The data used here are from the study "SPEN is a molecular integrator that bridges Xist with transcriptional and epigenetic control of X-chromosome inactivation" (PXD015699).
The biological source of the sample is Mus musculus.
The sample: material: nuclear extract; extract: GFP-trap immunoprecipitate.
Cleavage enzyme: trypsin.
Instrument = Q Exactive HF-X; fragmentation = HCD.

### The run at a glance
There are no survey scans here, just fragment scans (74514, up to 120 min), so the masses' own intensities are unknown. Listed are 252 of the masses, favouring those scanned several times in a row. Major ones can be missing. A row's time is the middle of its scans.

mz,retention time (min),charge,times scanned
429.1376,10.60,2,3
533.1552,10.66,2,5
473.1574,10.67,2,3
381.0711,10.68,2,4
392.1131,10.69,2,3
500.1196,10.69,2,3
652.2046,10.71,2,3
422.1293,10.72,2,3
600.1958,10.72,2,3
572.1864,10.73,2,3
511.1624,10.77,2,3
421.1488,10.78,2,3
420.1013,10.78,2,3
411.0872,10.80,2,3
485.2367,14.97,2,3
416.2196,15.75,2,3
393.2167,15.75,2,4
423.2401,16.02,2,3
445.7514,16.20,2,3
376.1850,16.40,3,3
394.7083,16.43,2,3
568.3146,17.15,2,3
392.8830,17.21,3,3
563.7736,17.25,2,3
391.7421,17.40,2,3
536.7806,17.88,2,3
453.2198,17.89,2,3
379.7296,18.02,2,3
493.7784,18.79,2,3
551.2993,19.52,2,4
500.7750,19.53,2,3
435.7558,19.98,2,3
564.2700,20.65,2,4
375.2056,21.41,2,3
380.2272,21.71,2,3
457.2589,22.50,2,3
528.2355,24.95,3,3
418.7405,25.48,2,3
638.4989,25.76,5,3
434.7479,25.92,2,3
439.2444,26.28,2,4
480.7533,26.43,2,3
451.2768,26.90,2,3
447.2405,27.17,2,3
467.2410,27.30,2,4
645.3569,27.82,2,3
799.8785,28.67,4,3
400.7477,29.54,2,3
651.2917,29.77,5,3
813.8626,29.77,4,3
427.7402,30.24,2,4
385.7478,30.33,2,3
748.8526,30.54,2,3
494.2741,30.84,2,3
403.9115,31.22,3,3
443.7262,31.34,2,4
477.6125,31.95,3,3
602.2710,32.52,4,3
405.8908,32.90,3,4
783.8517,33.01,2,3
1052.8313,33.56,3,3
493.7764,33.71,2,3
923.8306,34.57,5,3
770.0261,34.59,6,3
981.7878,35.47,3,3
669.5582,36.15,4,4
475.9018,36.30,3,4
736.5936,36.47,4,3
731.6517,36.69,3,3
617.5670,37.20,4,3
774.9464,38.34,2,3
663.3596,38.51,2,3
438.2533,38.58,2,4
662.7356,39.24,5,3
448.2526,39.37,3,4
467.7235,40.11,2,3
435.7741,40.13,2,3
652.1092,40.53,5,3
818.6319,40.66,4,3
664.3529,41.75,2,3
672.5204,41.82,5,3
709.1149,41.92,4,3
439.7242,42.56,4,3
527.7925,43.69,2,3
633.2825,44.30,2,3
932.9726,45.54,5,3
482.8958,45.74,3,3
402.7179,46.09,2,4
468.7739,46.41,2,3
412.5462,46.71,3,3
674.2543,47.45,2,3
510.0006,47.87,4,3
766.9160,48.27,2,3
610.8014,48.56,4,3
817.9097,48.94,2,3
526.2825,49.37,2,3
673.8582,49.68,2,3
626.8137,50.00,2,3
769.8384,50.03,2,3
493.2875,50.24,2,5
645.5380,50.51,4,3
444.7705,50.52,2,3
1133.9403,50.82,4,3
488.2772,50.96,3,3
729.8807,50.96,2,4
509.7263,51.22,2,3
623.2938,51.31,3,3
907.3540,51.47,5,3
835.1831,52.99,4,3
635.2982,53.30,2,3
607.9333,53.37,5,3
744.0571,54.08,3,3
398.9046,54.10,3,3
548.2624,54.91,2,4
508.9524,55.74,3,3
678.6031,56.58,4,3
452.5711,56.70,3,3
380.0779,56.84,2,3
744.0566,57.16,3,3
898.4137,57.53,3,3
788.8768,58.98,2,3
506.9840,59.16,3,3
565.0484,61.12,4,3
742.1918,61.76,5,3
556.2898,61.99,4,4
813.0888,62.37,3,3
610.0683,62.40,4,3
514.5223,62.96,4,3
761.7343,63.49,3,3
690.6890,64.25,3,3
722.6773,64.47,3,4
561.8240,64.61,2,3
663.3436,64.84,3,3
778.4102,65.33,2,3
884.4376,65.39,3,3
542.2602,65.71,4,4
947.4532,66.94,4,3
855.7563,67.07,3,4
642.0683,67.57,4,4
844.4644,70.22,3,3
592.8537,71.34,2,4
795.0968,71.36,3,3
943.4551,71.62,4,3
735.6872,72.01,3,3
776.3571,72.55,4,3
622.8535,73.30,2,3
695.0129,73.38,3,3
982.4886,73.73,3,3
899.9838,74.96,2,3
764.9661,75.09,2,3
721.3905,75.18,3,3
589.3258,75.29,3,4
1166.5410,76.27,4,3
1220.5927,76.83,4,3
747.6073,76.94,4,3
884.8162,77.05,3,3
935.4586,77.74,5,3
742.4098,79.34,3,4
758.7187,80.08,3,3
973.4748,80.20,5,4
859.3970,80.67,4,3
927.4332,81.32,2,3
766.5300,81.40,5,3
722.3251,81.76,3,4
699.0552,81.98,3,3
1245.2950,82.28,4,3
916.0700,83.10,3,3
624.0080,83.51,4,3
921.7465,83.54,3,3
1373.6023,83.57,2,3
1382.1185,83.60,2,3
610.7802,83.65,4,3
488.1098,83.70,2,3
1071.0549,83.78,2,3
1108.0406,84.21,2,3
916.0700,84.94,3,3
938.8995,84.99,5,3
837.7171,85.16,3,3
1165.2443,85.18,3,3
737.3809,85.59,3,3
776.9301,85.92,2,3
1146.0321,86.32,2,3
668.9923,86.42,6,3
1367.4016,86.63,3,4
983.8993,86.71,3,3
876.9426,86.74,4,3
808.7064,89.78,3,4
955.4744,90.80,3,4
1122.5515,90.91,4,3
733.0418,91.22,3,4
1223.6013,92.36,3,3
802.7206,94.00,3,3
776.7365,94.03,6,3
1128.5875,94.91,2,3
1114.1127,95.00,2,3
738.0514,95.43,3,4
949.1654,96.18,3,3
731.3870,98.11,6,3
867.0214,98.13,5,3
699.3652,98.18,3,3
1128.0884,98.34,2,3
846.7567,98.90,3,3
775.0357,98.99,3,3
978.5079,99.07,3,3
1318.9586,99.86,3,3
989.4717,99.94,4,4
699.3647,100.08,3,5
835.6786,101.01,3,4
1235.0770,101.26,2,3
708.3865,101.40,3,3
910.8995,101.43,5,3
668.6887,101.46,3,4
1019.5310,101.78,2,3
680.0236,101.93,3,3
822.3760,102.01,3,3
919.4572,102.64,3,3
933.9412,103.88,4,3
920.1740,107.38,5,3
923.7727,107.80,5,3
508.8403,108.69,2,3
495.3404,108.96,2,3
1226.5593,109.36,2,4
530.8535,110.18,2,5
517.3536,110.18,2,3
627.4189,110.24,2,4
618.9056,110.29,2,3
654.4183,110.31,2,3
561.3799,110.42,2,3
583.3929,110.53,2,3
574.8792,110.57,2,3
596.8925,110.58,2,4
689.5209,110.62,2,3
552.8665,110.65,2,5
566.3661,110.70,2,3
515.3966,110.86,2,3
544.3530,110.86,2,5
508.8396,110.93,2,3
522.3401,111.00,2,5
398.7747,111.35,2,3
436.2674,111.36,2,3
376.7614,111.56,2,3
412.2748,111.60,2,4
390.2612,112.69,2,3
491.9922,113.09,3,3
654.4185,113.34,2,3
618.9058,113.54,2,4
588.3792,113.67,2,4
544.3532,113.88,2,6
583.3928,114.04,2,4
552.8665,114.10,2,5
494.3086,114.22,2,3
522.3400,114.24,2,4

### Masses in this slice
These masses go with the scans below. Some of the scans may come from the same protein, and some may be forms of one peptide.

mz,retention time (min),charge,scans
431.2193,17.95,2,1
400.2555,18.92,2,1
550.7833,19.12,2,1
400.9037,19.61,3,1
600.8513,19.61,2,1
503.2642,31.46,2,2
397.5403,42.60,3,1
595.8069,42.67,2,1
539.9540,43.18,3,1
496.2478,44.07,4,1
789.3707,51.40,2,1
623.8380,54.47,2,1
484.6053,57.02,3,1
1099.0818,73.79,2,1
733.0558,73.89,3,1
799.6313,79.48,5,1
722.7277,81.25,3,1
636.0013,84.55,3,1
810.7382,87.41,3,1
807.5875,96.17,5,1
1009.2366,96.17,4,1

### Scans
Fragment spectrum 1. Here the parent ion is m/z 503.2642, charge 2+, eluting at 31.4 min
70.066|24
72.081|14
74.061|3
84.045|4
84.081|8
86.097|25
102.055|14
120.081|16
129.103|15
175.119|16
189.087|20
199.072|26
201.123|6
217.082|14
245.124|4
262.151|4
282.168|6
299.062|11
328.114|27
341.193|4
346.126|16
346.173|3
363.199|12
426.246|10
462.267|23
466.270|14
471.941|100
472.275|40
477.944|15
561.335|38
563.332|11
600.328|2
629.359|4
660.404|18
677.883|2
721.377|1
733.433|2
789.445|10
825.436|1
Putative peptide: DTEVVVTSR
Estimated confidence: very strong, 99%
Next best: none close
From: Twinkle mtDNA helicase (Twnk, Q8CIW5)
Fragment annotation: immonium V at 72.081, immonium T at 74.061, immonium E-H2O at 84.045, immonium E at 102.055, y1 at 175.119, a2 at 189.087, b2-H2O at 199.072, int. VT at 201.123, b2 at 217.082, y2-NH3 at 245.124, y2 at 262.151, b3-H2O at 328.114, b3 at 346.126, y3-NH3 at 346.173, y3 at 363.199, y4 at 462.267, y5 at 561.335, y6 at 660.404, y7 at 789.445

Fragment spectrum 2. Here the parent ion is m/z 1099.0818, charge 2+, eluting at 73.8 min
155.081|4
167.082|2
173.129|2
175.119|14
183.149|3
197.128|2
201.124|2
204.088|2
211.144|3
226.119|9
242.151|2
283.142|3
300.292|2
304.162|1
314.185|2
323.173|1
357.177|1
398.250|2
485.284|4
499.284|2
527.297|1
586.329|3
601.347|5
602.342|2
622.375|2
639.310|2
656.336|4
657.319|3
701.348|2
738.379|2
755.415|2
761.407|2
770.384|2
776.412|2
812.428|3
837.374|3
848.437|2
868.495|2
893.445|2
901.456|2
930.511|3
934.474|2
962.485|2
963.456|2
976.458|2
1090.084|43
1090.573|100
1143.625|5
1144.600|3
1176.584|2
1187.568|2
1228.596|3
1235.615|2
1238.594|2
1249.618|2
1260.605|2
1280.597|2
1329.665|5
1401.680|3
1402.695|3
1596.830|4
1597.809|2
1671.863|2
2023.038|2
Putative peptide: QLREEVLGELSNVEQAAGVR
Estimated confidence: very strong, 99%
Next best: none close
From: Twinkle mtDNA helicase (Twnk, Q8CIW5)
Fragment annotation: int. LS-CO at 173.129, y1 at 175.119, int. LS at 201.124, b2 at 242.151, y3-NH3 at 314.185, int. VEQ at 357.177, b3 at 398.250, b4 at 527.297, y6 at 601.347, b5-NH3 at 639.310, b5 at 656.336, b6-NH3 at 738.379, b6 at 755.415, y8-NH3 at 812.428, b7 at 868.495, b18++ at 962.485, prec-H2O++ at 1090.084, prec-NH3++ at 1090.573, y11 at 1143.625, y13 at 1329.665, b14 at 1596.830, b19 at 2023.038

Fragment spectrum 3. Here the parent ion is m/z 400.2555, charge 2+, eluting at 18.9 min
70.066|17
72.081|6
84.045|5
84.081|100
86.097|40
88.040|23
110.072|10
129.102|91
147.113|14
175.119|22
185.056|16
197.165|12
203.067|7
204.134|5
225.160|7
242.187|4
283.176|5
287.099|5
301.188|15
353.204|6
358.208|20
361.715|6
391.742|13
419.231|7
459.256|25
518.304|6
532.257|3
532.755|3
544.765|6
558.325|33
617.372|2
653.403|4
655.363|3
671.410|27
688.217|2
Putative peptide: KLVTGPGK
Estimated confidence: very strong, 99%
Next best: none close
From: Twinkle mtDNA helicase (Twnk, Q8CIW5)
Fragment annotation: immonium P at 70.066, immonium V at 72.081, immonium K-NH3 at 84.081, immonium L/I at 86.097, y1-H2O at 129.102, y1 at 147.113, y2 at 204.134, b2-NH3 at 225.160, b2 at 242.187, y3-H2O at 283.176, y3 at 301.188, y4 at 358.208, prec-NH3++ at 391.742, y5 at 459.256, y6 at 558.325, b7 at 653.403, y7 at 671.410

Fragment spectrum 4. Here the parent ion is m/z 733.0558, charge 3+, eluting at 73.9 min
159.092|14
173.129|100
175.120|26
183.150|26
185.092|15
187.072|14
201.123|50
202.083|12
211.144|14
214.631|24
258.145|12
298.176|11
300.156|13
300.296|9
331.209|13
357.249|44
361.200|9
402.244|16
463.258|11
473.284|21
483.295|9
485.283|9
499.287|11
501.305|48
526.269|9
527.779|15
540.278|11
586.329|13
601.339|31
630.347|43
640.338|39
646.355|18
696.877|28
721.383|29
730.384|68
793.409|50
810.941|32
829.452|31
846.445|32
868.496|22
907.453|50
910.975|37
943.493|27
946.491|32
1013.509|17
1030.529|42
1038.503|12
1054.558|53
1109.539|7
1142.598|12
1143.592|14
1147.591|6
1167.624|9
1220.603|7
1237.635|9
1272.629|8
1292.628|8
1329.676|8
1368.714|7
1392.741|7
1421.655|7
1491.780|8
Same neutral mass as scan 2, in a different charge state and at about the same time. Recurring here: scan 2's b7, y1, y6 and y13.
Putative peptide: QLREEVLGELSNVEQAAGVR
Estimated confidence: very strong, 99%
Next best: none close
From: Twinkle mtDNA helicase (Twnk, Q8CIW5)
Fragment annotation: y1 at 175.120, int. LGE at 300.156, y3 at 331.209, y4 at 402.244, b8++ at 463.258, y5 at 473.284, b9++ at 527.779, y6 at 601.339, y7 at 730.384, y8 at 829.452, b7 at 868.496, y9 at 943.493, y10-NH3 at 1013.509, y10 at 1030.529, b9 at 1054.558, y11 at 1143.592, b10 at 1167.624, b11-NH3 at 1237.635, y12 at 1272.629, y13 at 1329.676, b12 at 1368.714

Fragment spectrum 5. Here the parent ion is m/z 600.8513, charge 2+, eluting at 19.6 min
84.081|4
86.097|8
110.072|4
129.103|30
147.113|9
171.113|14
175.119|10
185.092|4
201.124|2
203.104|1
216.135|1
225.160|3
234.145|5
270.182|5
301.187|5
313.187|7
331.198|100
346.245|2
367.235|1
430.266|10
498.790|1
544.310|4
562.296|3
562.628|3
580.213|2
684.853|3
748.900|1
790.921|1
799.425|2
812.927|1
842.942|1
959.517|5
Putative peptide: IKDDNGLVAKK
Estimated confidence: strong, 90%
Next best: none close
From: Twinkle mtDNA helicase (Twnk, Q8CIW5)
Fragment annotation: immonium K-NH3 at 84.081, immonium L/I at 86.097, y1-H2O at 129.103, y1 at 147.113, b2-NH3 at 225.160, y3 at 346.245, y10++ at 544.310, y9 at 959.517

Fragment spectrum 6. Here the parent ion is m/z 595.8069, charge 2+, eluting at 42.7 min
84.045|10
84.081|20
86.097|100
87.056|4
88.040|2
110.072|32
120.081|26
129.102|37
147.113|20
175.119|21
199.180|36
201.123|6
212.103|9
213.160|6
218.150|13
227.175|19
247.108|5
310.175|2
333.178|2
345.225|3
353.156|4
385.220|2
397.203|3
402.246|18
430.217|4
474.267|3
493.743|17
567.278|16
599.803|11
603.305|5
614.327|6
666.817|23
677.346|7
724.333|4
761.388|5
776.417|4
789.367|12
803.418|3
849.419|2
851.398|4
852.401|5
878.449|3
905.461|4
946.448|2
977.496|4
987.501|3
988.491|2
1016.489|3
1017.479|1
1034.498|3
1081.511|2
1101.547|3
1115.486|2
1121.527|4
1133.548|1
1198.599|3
Putative peptide: WSRFPDLNR
Estimated confidence: strong, 90%
Next best: none close
From: Twinkle mtDNA helicase (Twnk, Q8CIW5)
Fragment annotation: immonium L/I at 86.097, immonium N at 87.056, immonium D at 88.040, immonium F at 120.081, y1 at 175.119, y3-NH3 at 385.220, y3 at 402.246, b3 at 430.217, y5 at 614.327, y6 at 761.388, b6 at 789.367, y8-NH3 at 987.501, b8 at 1016.489

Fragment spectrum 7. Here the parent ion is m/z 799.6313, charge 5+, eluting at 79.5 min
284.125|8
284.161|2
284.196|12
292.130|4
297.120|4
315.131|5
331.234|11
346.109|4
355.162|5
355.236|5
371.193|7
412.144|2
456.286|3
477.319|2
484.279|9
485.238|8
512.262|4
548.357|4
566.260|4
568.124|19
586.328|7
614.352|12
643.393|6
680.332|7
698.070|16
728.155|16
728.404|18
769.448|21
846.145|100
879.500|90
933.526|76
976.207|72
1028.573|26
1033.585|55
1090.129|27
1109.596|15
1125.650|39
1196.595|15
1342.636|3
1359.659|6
Putative peptide: LLGAEGQENGVQYVETTIPRPGVYHNLFGLPLISRR
Estimated confidence: strong, 90%
Next best: none close
From: Twinkle mtDNA helicase (Twnk, Q8CIW5)
Fragment annotation: b3 at 284.196, int. QY at 292.130, int. EGQ-H2O at 297.120, int. EGQ at 315.131, b4 at 355.236, int. LGAE at 371.193, a5 at 456.286, b5 at 484.279, int. HNLF at 512.262, y11++ at 643.393, y18+++ at 698.070, y20+++ at 769.448, y22+++ at 846.145, y24+++ at 933.526, y25+++ at 976.207, b12 at 1196.595, b13-NH3 at 1342.636, b13 at 1359.659

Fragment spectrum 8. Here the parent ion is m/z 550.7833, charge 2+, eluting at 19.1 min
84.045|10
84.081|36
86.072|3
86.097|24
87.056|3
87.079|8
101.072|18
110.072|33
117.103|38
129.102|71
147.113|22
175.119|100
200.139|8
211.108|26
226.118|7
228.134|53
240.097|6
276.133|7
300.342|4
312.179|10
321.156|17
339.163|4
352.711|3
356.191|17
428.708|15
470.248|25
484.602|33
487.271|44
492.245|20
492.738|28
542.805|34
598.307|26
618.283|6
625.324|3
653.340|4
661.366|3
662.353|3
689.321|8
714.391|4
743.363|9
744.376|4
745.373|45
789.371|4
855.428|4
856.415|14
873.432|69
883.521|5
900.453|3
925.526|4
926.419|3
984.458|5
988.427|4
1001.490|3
Putative peptide: VQQFQGTHR
Estimated confidence: very strong, 99%
Next best: none close
From: IQ motif containing GTPase activating protein 3 (Iqgap3, F8VQ29)
Fragment annotation: immonium Q-NH3 at 84.045, immonium Q at 101.072, immonium H at 110.072, y1 at 175.119, a2 at 200.139, b2-NH3 at 211.108, b2 at 228.134, int. QF at 276.133, y2 at 312.179, b3-NH3 at 339.163, b3 at 356.191, y7-NH3++ at 428.708, y4 at 470.248, y8-H2O++ at 492.245, y8-NH3++ at 492.738, y5 at 598.307, y6 at 745.373, y7-H2O at 855.428, y7-NH3 at 856.415, y7 at 873.432, y8-NH3 at 984.458, y8 at 1001.490

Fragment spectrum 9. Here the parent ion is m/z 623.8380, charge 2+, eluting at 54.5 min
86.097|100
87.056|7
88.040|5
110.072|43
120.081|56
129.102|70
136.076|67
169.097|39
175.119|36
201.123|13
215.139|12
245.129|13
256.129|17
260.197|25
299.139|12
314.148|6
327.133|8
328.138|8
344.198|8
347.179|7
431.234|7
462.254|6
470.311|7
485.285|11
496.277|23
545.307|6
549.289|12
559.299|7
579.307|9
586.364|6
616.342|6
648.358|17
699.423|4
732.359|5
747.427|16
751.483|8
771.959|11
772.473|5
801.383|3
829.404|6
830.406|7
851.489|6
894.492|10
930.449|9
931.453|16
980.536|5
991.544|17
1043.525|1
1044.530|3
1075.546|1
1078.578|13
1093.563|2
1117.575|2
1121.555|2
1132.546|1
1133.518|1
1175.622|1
Putative peptide: APSPFVVSSDIK
Estimated confidence: very strong, 99%
Next best: none close
From: Twinkle mtDNA helicase (Twnk, Q8CIW5)
Fragment annotation: immonium L/I at 86.097, immonium D at 88.040, immonium F at 120.081, y1-H2O at 129.102, b2 at 169.097, int. PF at 245.129, b3 at 256.129, y2 at 260.197, int. PFV at 344.198, y4 at 462.254, y9++ at 496.277, y5 at 549.289, y6 at 648.358, y7 at 747.427, y8 at 894.492, y9 at 991.544, y10 at 1078.578, y11 at 1175.622

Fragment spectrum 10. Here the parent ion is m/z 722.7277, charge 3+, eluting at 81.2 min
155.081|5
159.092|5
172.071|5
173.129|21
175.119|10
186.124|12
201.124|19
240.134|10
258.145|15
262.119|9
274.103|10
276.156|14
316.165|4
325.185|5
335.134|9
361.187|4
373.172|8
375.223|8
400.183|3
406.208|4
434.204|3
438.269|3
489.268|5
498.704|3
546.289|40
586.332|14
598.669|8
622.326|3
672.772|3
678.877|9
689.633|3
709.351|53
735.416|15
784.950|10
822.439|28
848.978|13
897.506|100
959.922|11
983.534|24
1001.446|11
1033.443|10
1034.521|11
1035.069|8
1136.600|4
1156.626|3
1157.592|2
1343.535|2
Putative peptide: VTGDPGAVLWLEEIRQGVAR
Estimated confidence: strong, 90%
Next best: none close
From: IQ motif containing GTPase activating protein 3 (Iqgap3, F8VQ29)
Fragment annotation: int. PG at 155.081, immonium W at 159.092, a2 at 173.129, y1 at 175.119, b2 at 201.124, b3-H2O at 240.134, b3 at 258.145, int. TGD at 274.103, int. PGAV at 325.185, b4 at 373.172, int. PGAVL at 438.269, y11++ at 678.877, y12++ at 735.416, y13++ at 784.950, y15++ at 848.978, y16++ at 897.506, y18++ at 983.534

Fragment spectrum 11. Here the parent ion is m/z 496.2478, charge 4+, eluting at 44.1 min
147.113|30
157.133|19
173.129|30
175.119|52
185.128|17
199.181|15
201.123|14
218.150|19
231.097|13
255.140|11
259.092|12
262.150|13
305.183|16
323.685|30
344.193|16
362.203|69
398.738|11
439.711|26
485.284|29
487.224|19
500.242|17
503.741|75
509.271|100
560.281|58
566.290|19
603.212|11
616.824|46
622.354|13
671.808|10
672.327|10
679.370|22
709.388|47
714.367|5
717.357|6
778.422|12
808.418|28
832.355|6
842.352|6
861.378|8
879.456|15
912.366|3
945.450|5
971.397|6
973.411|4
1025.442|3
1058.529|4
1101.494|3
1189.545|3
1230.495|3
Putative peptide: KEDDDKELQTASIFGSAK
Estimated confidence: very strong, 99%
Next best: none close
From: Twinkle mtDNA helicase (Twnk, Q8CIW5)
Fragment annotation: y1 at 147.113, y2-NH3 at 201.123, y2 at 218.150, y5++ at 255.140, y3 at 305.183, y4-H2O at 344.193, y4 at 362.203, b8++ at 487.224, y5 at 509.271, y6 at 622.354, b12-H2O++ at 671.808, y7 at 709.388, b7-H2O at 842.352, b9 at 1101.494

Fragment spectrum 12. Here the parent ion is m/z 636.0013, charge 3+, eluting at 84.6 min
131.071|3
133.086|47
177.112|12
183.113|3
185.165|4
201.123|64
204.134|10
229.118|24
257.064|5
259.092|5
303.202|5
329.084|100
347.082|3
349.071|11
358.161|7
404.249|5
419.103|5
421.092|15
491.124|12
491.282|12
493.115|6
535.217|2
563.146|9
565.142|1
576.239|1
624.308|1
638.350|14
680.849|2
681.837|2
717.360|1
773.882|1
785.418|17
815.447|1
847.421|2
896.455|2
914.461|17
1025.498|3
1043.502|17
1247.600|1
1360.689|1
Putative peptide: IVFWLGDDLRSWEAAK
Estimated confidence: strong, 90%
Next best: none close
From: Twinkle mtDNA helicase (Twnk, Q8CIW5)
Fragment annotation: a2 at 185.165, y2-NH3 at 201.123, y11++ at 624.308, y12++ at 680.849, y13++ at 773.882, y14++ at 847.421, y11 at 1247.600, y12 at 1360.689
Another precursor seems to contribute: DLEEFFSTVGK, 2+, precursor 636.31. Ions: y2 at 204.134, b2 at 229.118, y3 at 303.202, b3 at 358.161, y4 at 404.249, y5 at 491.282, y6 at 638.350, y7 at 785.418, y8 at 914.461, y9 at 1043.502

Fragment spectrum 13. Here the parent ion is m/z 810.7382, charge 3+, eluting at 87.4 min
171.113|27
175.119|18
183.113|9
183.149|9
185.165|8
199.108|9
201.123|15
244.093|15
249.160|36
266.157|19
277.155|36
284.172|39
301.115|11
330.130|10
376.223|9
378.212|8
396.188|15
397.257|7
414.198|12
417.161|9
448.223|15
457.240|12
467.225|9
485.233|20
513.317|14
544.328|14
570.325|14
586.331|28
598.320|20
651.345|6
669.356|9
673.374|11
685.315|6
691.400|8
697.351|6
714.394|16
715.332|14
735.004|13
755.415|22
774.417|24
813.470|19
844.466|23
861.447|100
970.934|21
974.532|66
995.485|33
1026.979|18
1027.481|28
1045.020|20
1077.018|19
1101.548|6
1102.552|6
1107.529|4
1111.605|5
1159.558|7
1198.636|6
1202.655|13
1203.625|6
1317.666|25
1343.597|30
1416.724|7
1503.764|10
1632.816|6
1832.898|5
Putative peptide: LGAGDAIAEESVDDIISSE[Methyl]FIHK
Estimated confidence: moderate, 75%
Next best: none close
From: Mitoguardin 1 (Miga1, Q4QQM5), if the peptide is right
Fragment annotation: b2 at 171.113, int. IS-H2O at 183.113, int. IS at 201.123, int. AGD at 244.093, y2 at 284.172, int. GAGD at 301.115, int. AEE at 330.130, b5-H2O at 396.188, y3 at 397.257, b5 at 414.198, int. AEES at 417.161, a6 at 457.240, b6-H2O at 467.225, b6 at 485.233, y4 at 544.328, a7 at 570.325, b7 at 598.320, b8-H2O at 651.345, b8 at 669.356, y6 at 774.417, y7 at 861.447, y8 at 974.532, y10 at 1202.655, y11 at 1317.666, b14 at 1343.597, y12 at 1416.724, y13 at 1503.764, y14 at 1632.816, y16 at 1832.898

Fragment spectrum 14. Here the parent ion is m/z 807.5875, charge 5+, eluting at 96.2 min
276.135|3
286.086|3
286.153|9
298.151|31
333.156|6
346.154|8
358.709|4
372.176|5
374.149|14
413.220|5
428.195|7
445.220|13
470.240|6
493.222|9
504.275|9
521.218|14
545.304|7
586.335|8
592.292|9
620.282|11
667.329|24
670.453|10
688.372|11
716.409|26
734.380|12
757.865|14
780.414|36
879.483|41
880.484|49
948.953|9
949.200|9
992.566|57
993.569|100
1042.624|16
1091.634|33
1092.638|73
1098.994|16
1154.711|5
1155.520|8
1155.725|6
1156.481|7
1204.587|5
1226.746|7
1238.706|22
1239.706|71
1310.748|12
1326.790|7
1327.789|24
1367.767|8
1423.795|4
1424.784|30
Putative peptide: LEEQLDKYEEWADRFEDLPLYFMTFHGQQSIR
Estimated confidence: weak, 60%
Next best: none close
From: Twinkle mtDNA helicase (Twnk, Q8CIW5), if the peptide is right
Fragment annotation: b3 at 372.176, y7++ at 413.220, y11-H2O++ at 667.329, y6 at 688.372, y12++ at 757.865, b17++ at 1098.994, b18++ at 1155.520, y10 at 1204.587

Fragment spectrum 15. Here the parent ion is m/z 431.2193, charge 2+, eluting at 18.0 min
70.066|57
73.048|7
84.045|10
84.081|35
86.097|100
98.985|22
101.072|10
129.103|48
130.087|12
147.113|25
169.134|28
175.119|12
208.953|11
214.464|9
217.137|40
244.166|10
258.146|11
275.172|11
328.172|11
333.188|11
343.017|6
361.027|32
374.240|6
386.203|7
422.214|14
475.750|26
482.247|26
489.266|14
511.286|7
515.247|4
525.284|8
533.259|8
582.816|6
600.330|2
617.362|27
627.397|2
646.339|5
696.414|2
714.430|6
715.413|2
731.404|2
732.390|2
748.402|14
Putative peptide: EKAQEEK
Estimated confidence: weak, 45%
Next best: QSLEEQK, very weak, 25%
More than one sequence is compatible with the scan.
Fragment annotation (first sequence): immonium E-H2O at 84.045, immonium K-NH3 at 84.081, immonium Q at 101.072, y1-H2O at 129.103, y1-NH3 at 130.087, y1 at 147.113, b2 at 258.146, prec-H2O++ at 422.214, y4-H2O at 515.247, y4 at 533.259, y6 at 732.390

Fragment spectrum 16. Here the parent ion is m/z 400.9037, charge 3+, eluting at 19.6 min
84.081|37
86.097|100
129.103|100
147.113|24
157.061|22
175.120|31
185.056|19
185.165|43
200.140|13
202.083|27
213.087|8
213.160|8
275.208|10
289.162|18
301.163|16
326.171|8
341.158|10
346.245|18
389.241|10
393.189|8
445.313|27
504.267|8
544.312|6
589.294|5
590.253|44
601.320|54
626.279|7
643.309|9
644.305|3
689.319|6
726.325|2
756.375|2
The same neutral mass as scan 5, at another charge and at about the same time. Recurring here: that scan's y1, y3 and y10++.
Putative peptide: IKDDNGLVAKK
Estimated confidence: very strong, 99%
Next best: none close
From: Twinkle mtDNA helicase (Twnk, Q8CIW5)
Fragment annotation: immonium K-NH3 at 84.081, immonium L/I at 86.097, y1-H2O at 129.103, y1 at 147.113, y2 at 275.208, y3 at 346.245, y4 at 445.313, y10++ at 544.312, b6-NH3 at 626.279, b6 at 643.309

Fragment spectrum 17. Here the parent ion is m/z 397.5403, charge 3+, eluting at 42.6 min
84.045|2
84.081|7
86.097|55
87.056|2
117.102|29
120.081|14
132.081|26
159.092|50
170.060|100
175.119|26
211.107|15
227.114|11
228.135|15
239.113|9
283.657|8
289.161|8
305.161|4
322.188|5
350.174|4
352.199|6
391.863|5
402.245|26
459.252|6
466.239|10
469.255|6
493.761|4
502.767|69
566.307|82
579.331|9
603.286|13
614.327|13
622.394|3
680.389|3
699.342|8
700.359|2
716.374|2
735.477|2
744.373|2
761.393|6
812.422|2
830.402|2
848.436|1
The same neutral mass as scan 6, in a different charge state and at about the same time. The peaks in common include that scan's y1, y3, y5 and y6.
Putative peptide: WSRFPDLNR
Estimated confidence: very strong, 99%
Next best: none close
From: Twinkle mtDNA helicase (Twnk, Q8CIW5)
Fragment annotation: immonium L/I at 86.097, immonium N at 87.056, immonium F at 120.081, immonium W at 159.092, y1 at 175.119, int. LN at 228.135, y2 at 289.161, prec-NH3+++ at 391.863, y3 at 402.245, y7++ at 459.252, y8-H2O++ at 493.761, y8++ at 502.767, y5 at 614.327, y6-NH3 at 744.373, y6 at 761.393

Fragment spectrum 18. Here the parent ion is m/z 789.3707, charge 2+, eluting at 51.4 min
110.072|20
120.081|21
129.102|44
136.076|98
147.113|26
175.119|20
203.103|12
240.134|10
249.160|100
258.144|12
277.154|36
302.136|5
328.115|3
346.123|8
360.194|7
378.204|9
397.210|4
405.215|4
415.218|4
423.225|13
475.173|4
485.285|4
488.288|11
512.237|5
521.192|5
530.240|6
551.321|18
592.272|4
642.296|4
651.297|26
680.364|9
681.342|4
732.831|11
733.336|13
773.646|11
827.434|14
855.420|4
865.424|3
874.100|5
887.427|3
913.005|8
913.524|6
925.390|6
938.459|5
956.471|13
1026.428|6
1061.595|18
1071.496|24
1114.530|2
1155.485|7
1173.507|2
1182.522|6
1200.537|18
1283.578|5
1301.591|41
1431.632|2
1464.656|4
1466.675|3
Putative peptide: LYTEDEFEKFEK
Estimated confidence: very strong, 99%
Next best: none close
From: ATP-dependent RNA helicase DHX33 (Dhx33, Q80VY9)
Fragment annotation: immonium F at 120.081, y1-H2O at 129.102, immonium Y at 136.076, y1 at 147.113, a2 at 249.160, y2-H2O at 258.144, b2 at 277.154, int. TED-H2O at 328.115, int. TED at 346.123, b3-H2O at 360.194, b3 at 378.204, y3-H2O at 405.215, y3 at 423.225, int. EDEF at 521.192, y4 at 551.321, y10-H2O++ at 642.296, y10++ at 651.297, y5 at 680.364, y11++ at 732.831, y11++ 13C at 733.336, y6 at 827.434, y7-H2O at 938.459, y7 at 956.471, y8 at 1071.496, y9-H2O at 1182.522, y9 at 1200.537, y10-H2O at 1283.578, y10 at 1301.591, b11 at 1431.632, y11 at 1464.656

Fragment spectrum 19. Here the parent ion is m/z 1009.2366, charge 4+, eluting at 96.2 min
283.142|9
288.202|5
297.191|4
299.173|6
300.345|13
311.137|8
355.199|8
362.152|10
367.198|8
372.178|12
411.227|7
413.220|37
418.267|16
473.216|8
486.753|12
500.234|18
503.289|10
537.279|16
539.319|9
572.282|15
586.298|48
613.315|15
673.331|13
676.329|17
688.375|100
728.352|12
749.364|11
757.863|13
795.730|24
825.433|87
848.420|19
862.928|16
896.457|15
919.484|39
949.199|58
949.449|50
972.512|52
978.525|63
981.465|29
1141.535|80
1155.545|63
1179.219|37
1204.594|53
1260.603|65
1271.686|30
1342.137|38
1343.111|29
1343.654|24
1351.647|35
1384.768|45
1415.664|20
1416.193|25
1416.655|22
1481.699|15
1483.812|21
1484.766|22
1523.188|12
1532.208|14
Putative peptide: LEEQLDKYEEWADRFEDLPLYFMTFHGQQSIR
Estimated confidence: very strong, 99%
Next best: none close
From: Twinkle mtDNA helicase (Twnk, Q8CIW5)
Fragment annotation: int. YF-CO at 283.142, y2 at 288.202, int. YF at 311.137, b3 at 372.178, y7++ at 413.220, y8++ at 486.753, b4 at 500.234, y4 at 503.289, y9++ at 537.279, b5 at 613.315, y11++ at 676.329, y6 at 688.375, b6 at 728.352, y12-NH3++ at 749.364, y12++ at 757.863, y19+++ at 795.730, y7 at 825.433, y14++ at 862.928, y15++ at 919.484, y8 at 972.512, b18++ at 1155.545, y10 at 1204.594, b20++ at 1260.603, b21++ at 1342.137, y11 at 1351.647, b22++ at 1415.664, b24-NH3++ at 1523.188

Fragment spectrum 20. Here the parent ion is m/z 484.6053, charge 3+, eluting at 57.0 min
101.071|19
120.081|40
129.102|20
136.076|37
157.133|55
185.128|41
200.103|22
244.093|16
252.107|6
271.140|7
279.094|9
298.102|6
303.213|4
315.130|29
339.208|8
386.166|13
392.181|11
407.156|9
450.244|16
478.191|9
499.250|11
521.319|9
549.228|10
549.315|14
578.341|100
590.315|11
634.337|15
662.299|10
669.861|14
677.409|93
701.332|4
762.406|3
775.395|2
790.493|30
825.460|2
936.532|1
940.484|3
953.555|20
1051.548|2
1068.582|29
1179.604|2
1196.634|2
Putative peptide: IAAQDYIVGAFRK
Estimated confidence: very strong, 99%
Next best: none close
From: Twinkle mtDNA helicase (Twnk, Q8CIW5)
Fragment annotation: immonium Q at 101.071, immonium F at 120.081, y1-H2O at 129.102, immonium Y at 136.076, a2 at 157.133, b2 at 185.128, int. AQ at 200.103, int. QD at 244.093, int. AAQ at 271.140, y2 at 303.213, int. AQD at 315.130, y6++ at 339.208, int. AAQD at 386.166, int. DYI at 392.181, int. QDY at 407.156, int. AQDY at 478.191, b5 at 499.250, y4 at 521.319, y5 at 578.341, y10-NH3++ at 590.315, y11++ at 634.337, y12++ at 669.861, y6 at 677.409, b7 at 775.395, y7 at 790.493, y8-NH3 at 936.532, y8 at 953.555, y9-NH3 at 1051.548, y9 at 1068.582, y10-NH3 at 1179.604, y10 at 1196.634

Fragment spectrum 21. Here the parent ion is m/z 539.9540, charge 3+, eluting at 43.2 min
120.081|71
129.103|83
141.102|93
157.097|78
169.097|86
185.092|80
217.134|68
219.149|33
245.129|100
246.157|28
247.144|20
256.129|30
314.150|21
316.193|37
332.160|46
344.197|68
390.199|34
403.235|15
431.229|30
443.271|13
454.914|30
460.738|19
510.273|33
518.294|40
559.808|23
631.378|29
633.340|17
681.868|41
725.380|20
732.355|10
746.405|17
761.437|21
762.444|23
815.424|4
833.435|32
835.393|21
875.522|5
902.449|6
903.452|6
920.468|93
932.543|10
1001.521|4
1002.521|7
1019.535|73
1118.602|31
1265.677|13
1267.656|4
Against scan 9, this peptide measures about 371.18 Da heavier. The peaks in common include that scan's b2 and b3. Shifted by that mass: that scan's y2 to 631.378 (y5 here), y4 to 833.435 (y7 here), y5 to 920.468 (y8 here), y6 to 1019.535 (y9 here), y7 to 1118.602 (y10 here).
Putative peptide: APSPFVVSSDIKNEK
Estimated confidence: very strong, 99%
Next best: none close
From: Twinkle mtDNA helicase (Twnk, Q8CIW5)
Fragment annotation: immonium F at 120.081, y1-H2O at 129.103, a2 at 141.102, int. PS-CO at 157.097, b2 at 169.097, int. PS at 185.092, int. PF-CO at 217.134, int. FV-CO at 219.149, int. PF at 245.129, int. FV at 247.144, b3 at 256.129, int. SPF-H2O at 314.150, y5++ at 316.193, int. SPF at 332.160, int. PFV at 344.197, y3 at 390.199, int. SPFV at 431.229, y12+++ at 454.914, y8++ at 460.738, y9++ at 510.273, y4 at 518.294, y10++ at 559.808, y5 at 631.378, y11++ at 633.340, y12++ at 681.868, y13++ at 725.380, y6 at 746.405, y7-H2O at 815.424, y7 at 833.435, y8 at 920.468, y9-H2O at 1001.521, y9 at 1019.535, y10 at 1118.602, y11 at 1265.677

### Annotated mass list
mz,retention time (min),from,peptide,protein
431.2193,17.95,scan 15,EKAQEEK (only a guess),-
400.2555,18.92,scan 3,KLVTGPGK,Twnk
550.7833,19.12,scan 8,VQQFQGTHR,Iqgap3
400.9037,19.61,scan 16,IKDDNGLVAKK,Twnk
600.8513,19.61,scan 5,IKDDNGLVAKK,Twnk
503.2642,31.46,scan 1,DTEVVVTSR,Twnk
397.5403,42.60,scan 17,WSRFPDLNR,Twnk
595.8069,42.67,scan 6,WSRFPDLNR,Twnk
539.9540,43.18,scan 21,APSPFVVSSDIKNEK,Twnk
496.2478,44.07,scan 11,KEDDDKELQTASIFGSAK,Twnk
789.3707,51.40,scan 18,LYTEDEFEKFEK,Dhx33
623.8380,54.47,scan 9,APSPFVVSSDIK,Twnk
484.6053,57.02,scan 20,IAAQDYIVGAFRK,Twnk
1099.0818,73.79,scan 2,QLREEVLGELSNVEQAAGVR,Twnk
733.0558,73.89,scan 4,QLREEVLGELSNVEQAAGVR,Twnk
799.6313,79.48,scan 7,LLGAEGQENGVQYVETTIPRPGVYHNLFGLPLISRR,Twnk
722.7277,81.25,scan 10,VTGDPGAVLWLEEIRQGVAR,Iqgap3
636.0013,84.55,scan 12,IVFWLGDDLRSWEAAK,Twnk
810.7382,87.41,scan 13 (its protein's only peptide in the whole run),LGAGDAIAEESVDDIISSE[Methyl]FIHK (uncertain),"Miga1, if the peptide is right (rests on one peptide)"
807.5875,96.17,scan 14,LEEQLDKYEEWADRFEDLPLYFMTFHGQQSIR (uncertain),"Twnk, if the peptide is right"
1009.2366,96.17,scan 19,LEEQLDKYEEWADRFEDLPLYFMTFHGQQSIR,Twnk

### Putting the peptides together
- Scans 1, 2, 3, 4, 5, 6, 7, 9, 11, 12, 16, 17, 19, 20 and 21: 12 peptides of Twinkle mtDNA helicase (Twnk, Q8CIW5). These scans cover residues 80-94, 222-266, 305-320, 373-401, 465-496, 533-545, 562-579, 594-601 and 642-652 of its 685 residues. Scan 14 may belong here too.
- Scans 8 and 10: 2 peptides of IQ motif containing GTPase activating protein 3 (Iqgap3, F8VQ29). These scans cover residues 492-500 and 580-599 of its 1632 residues.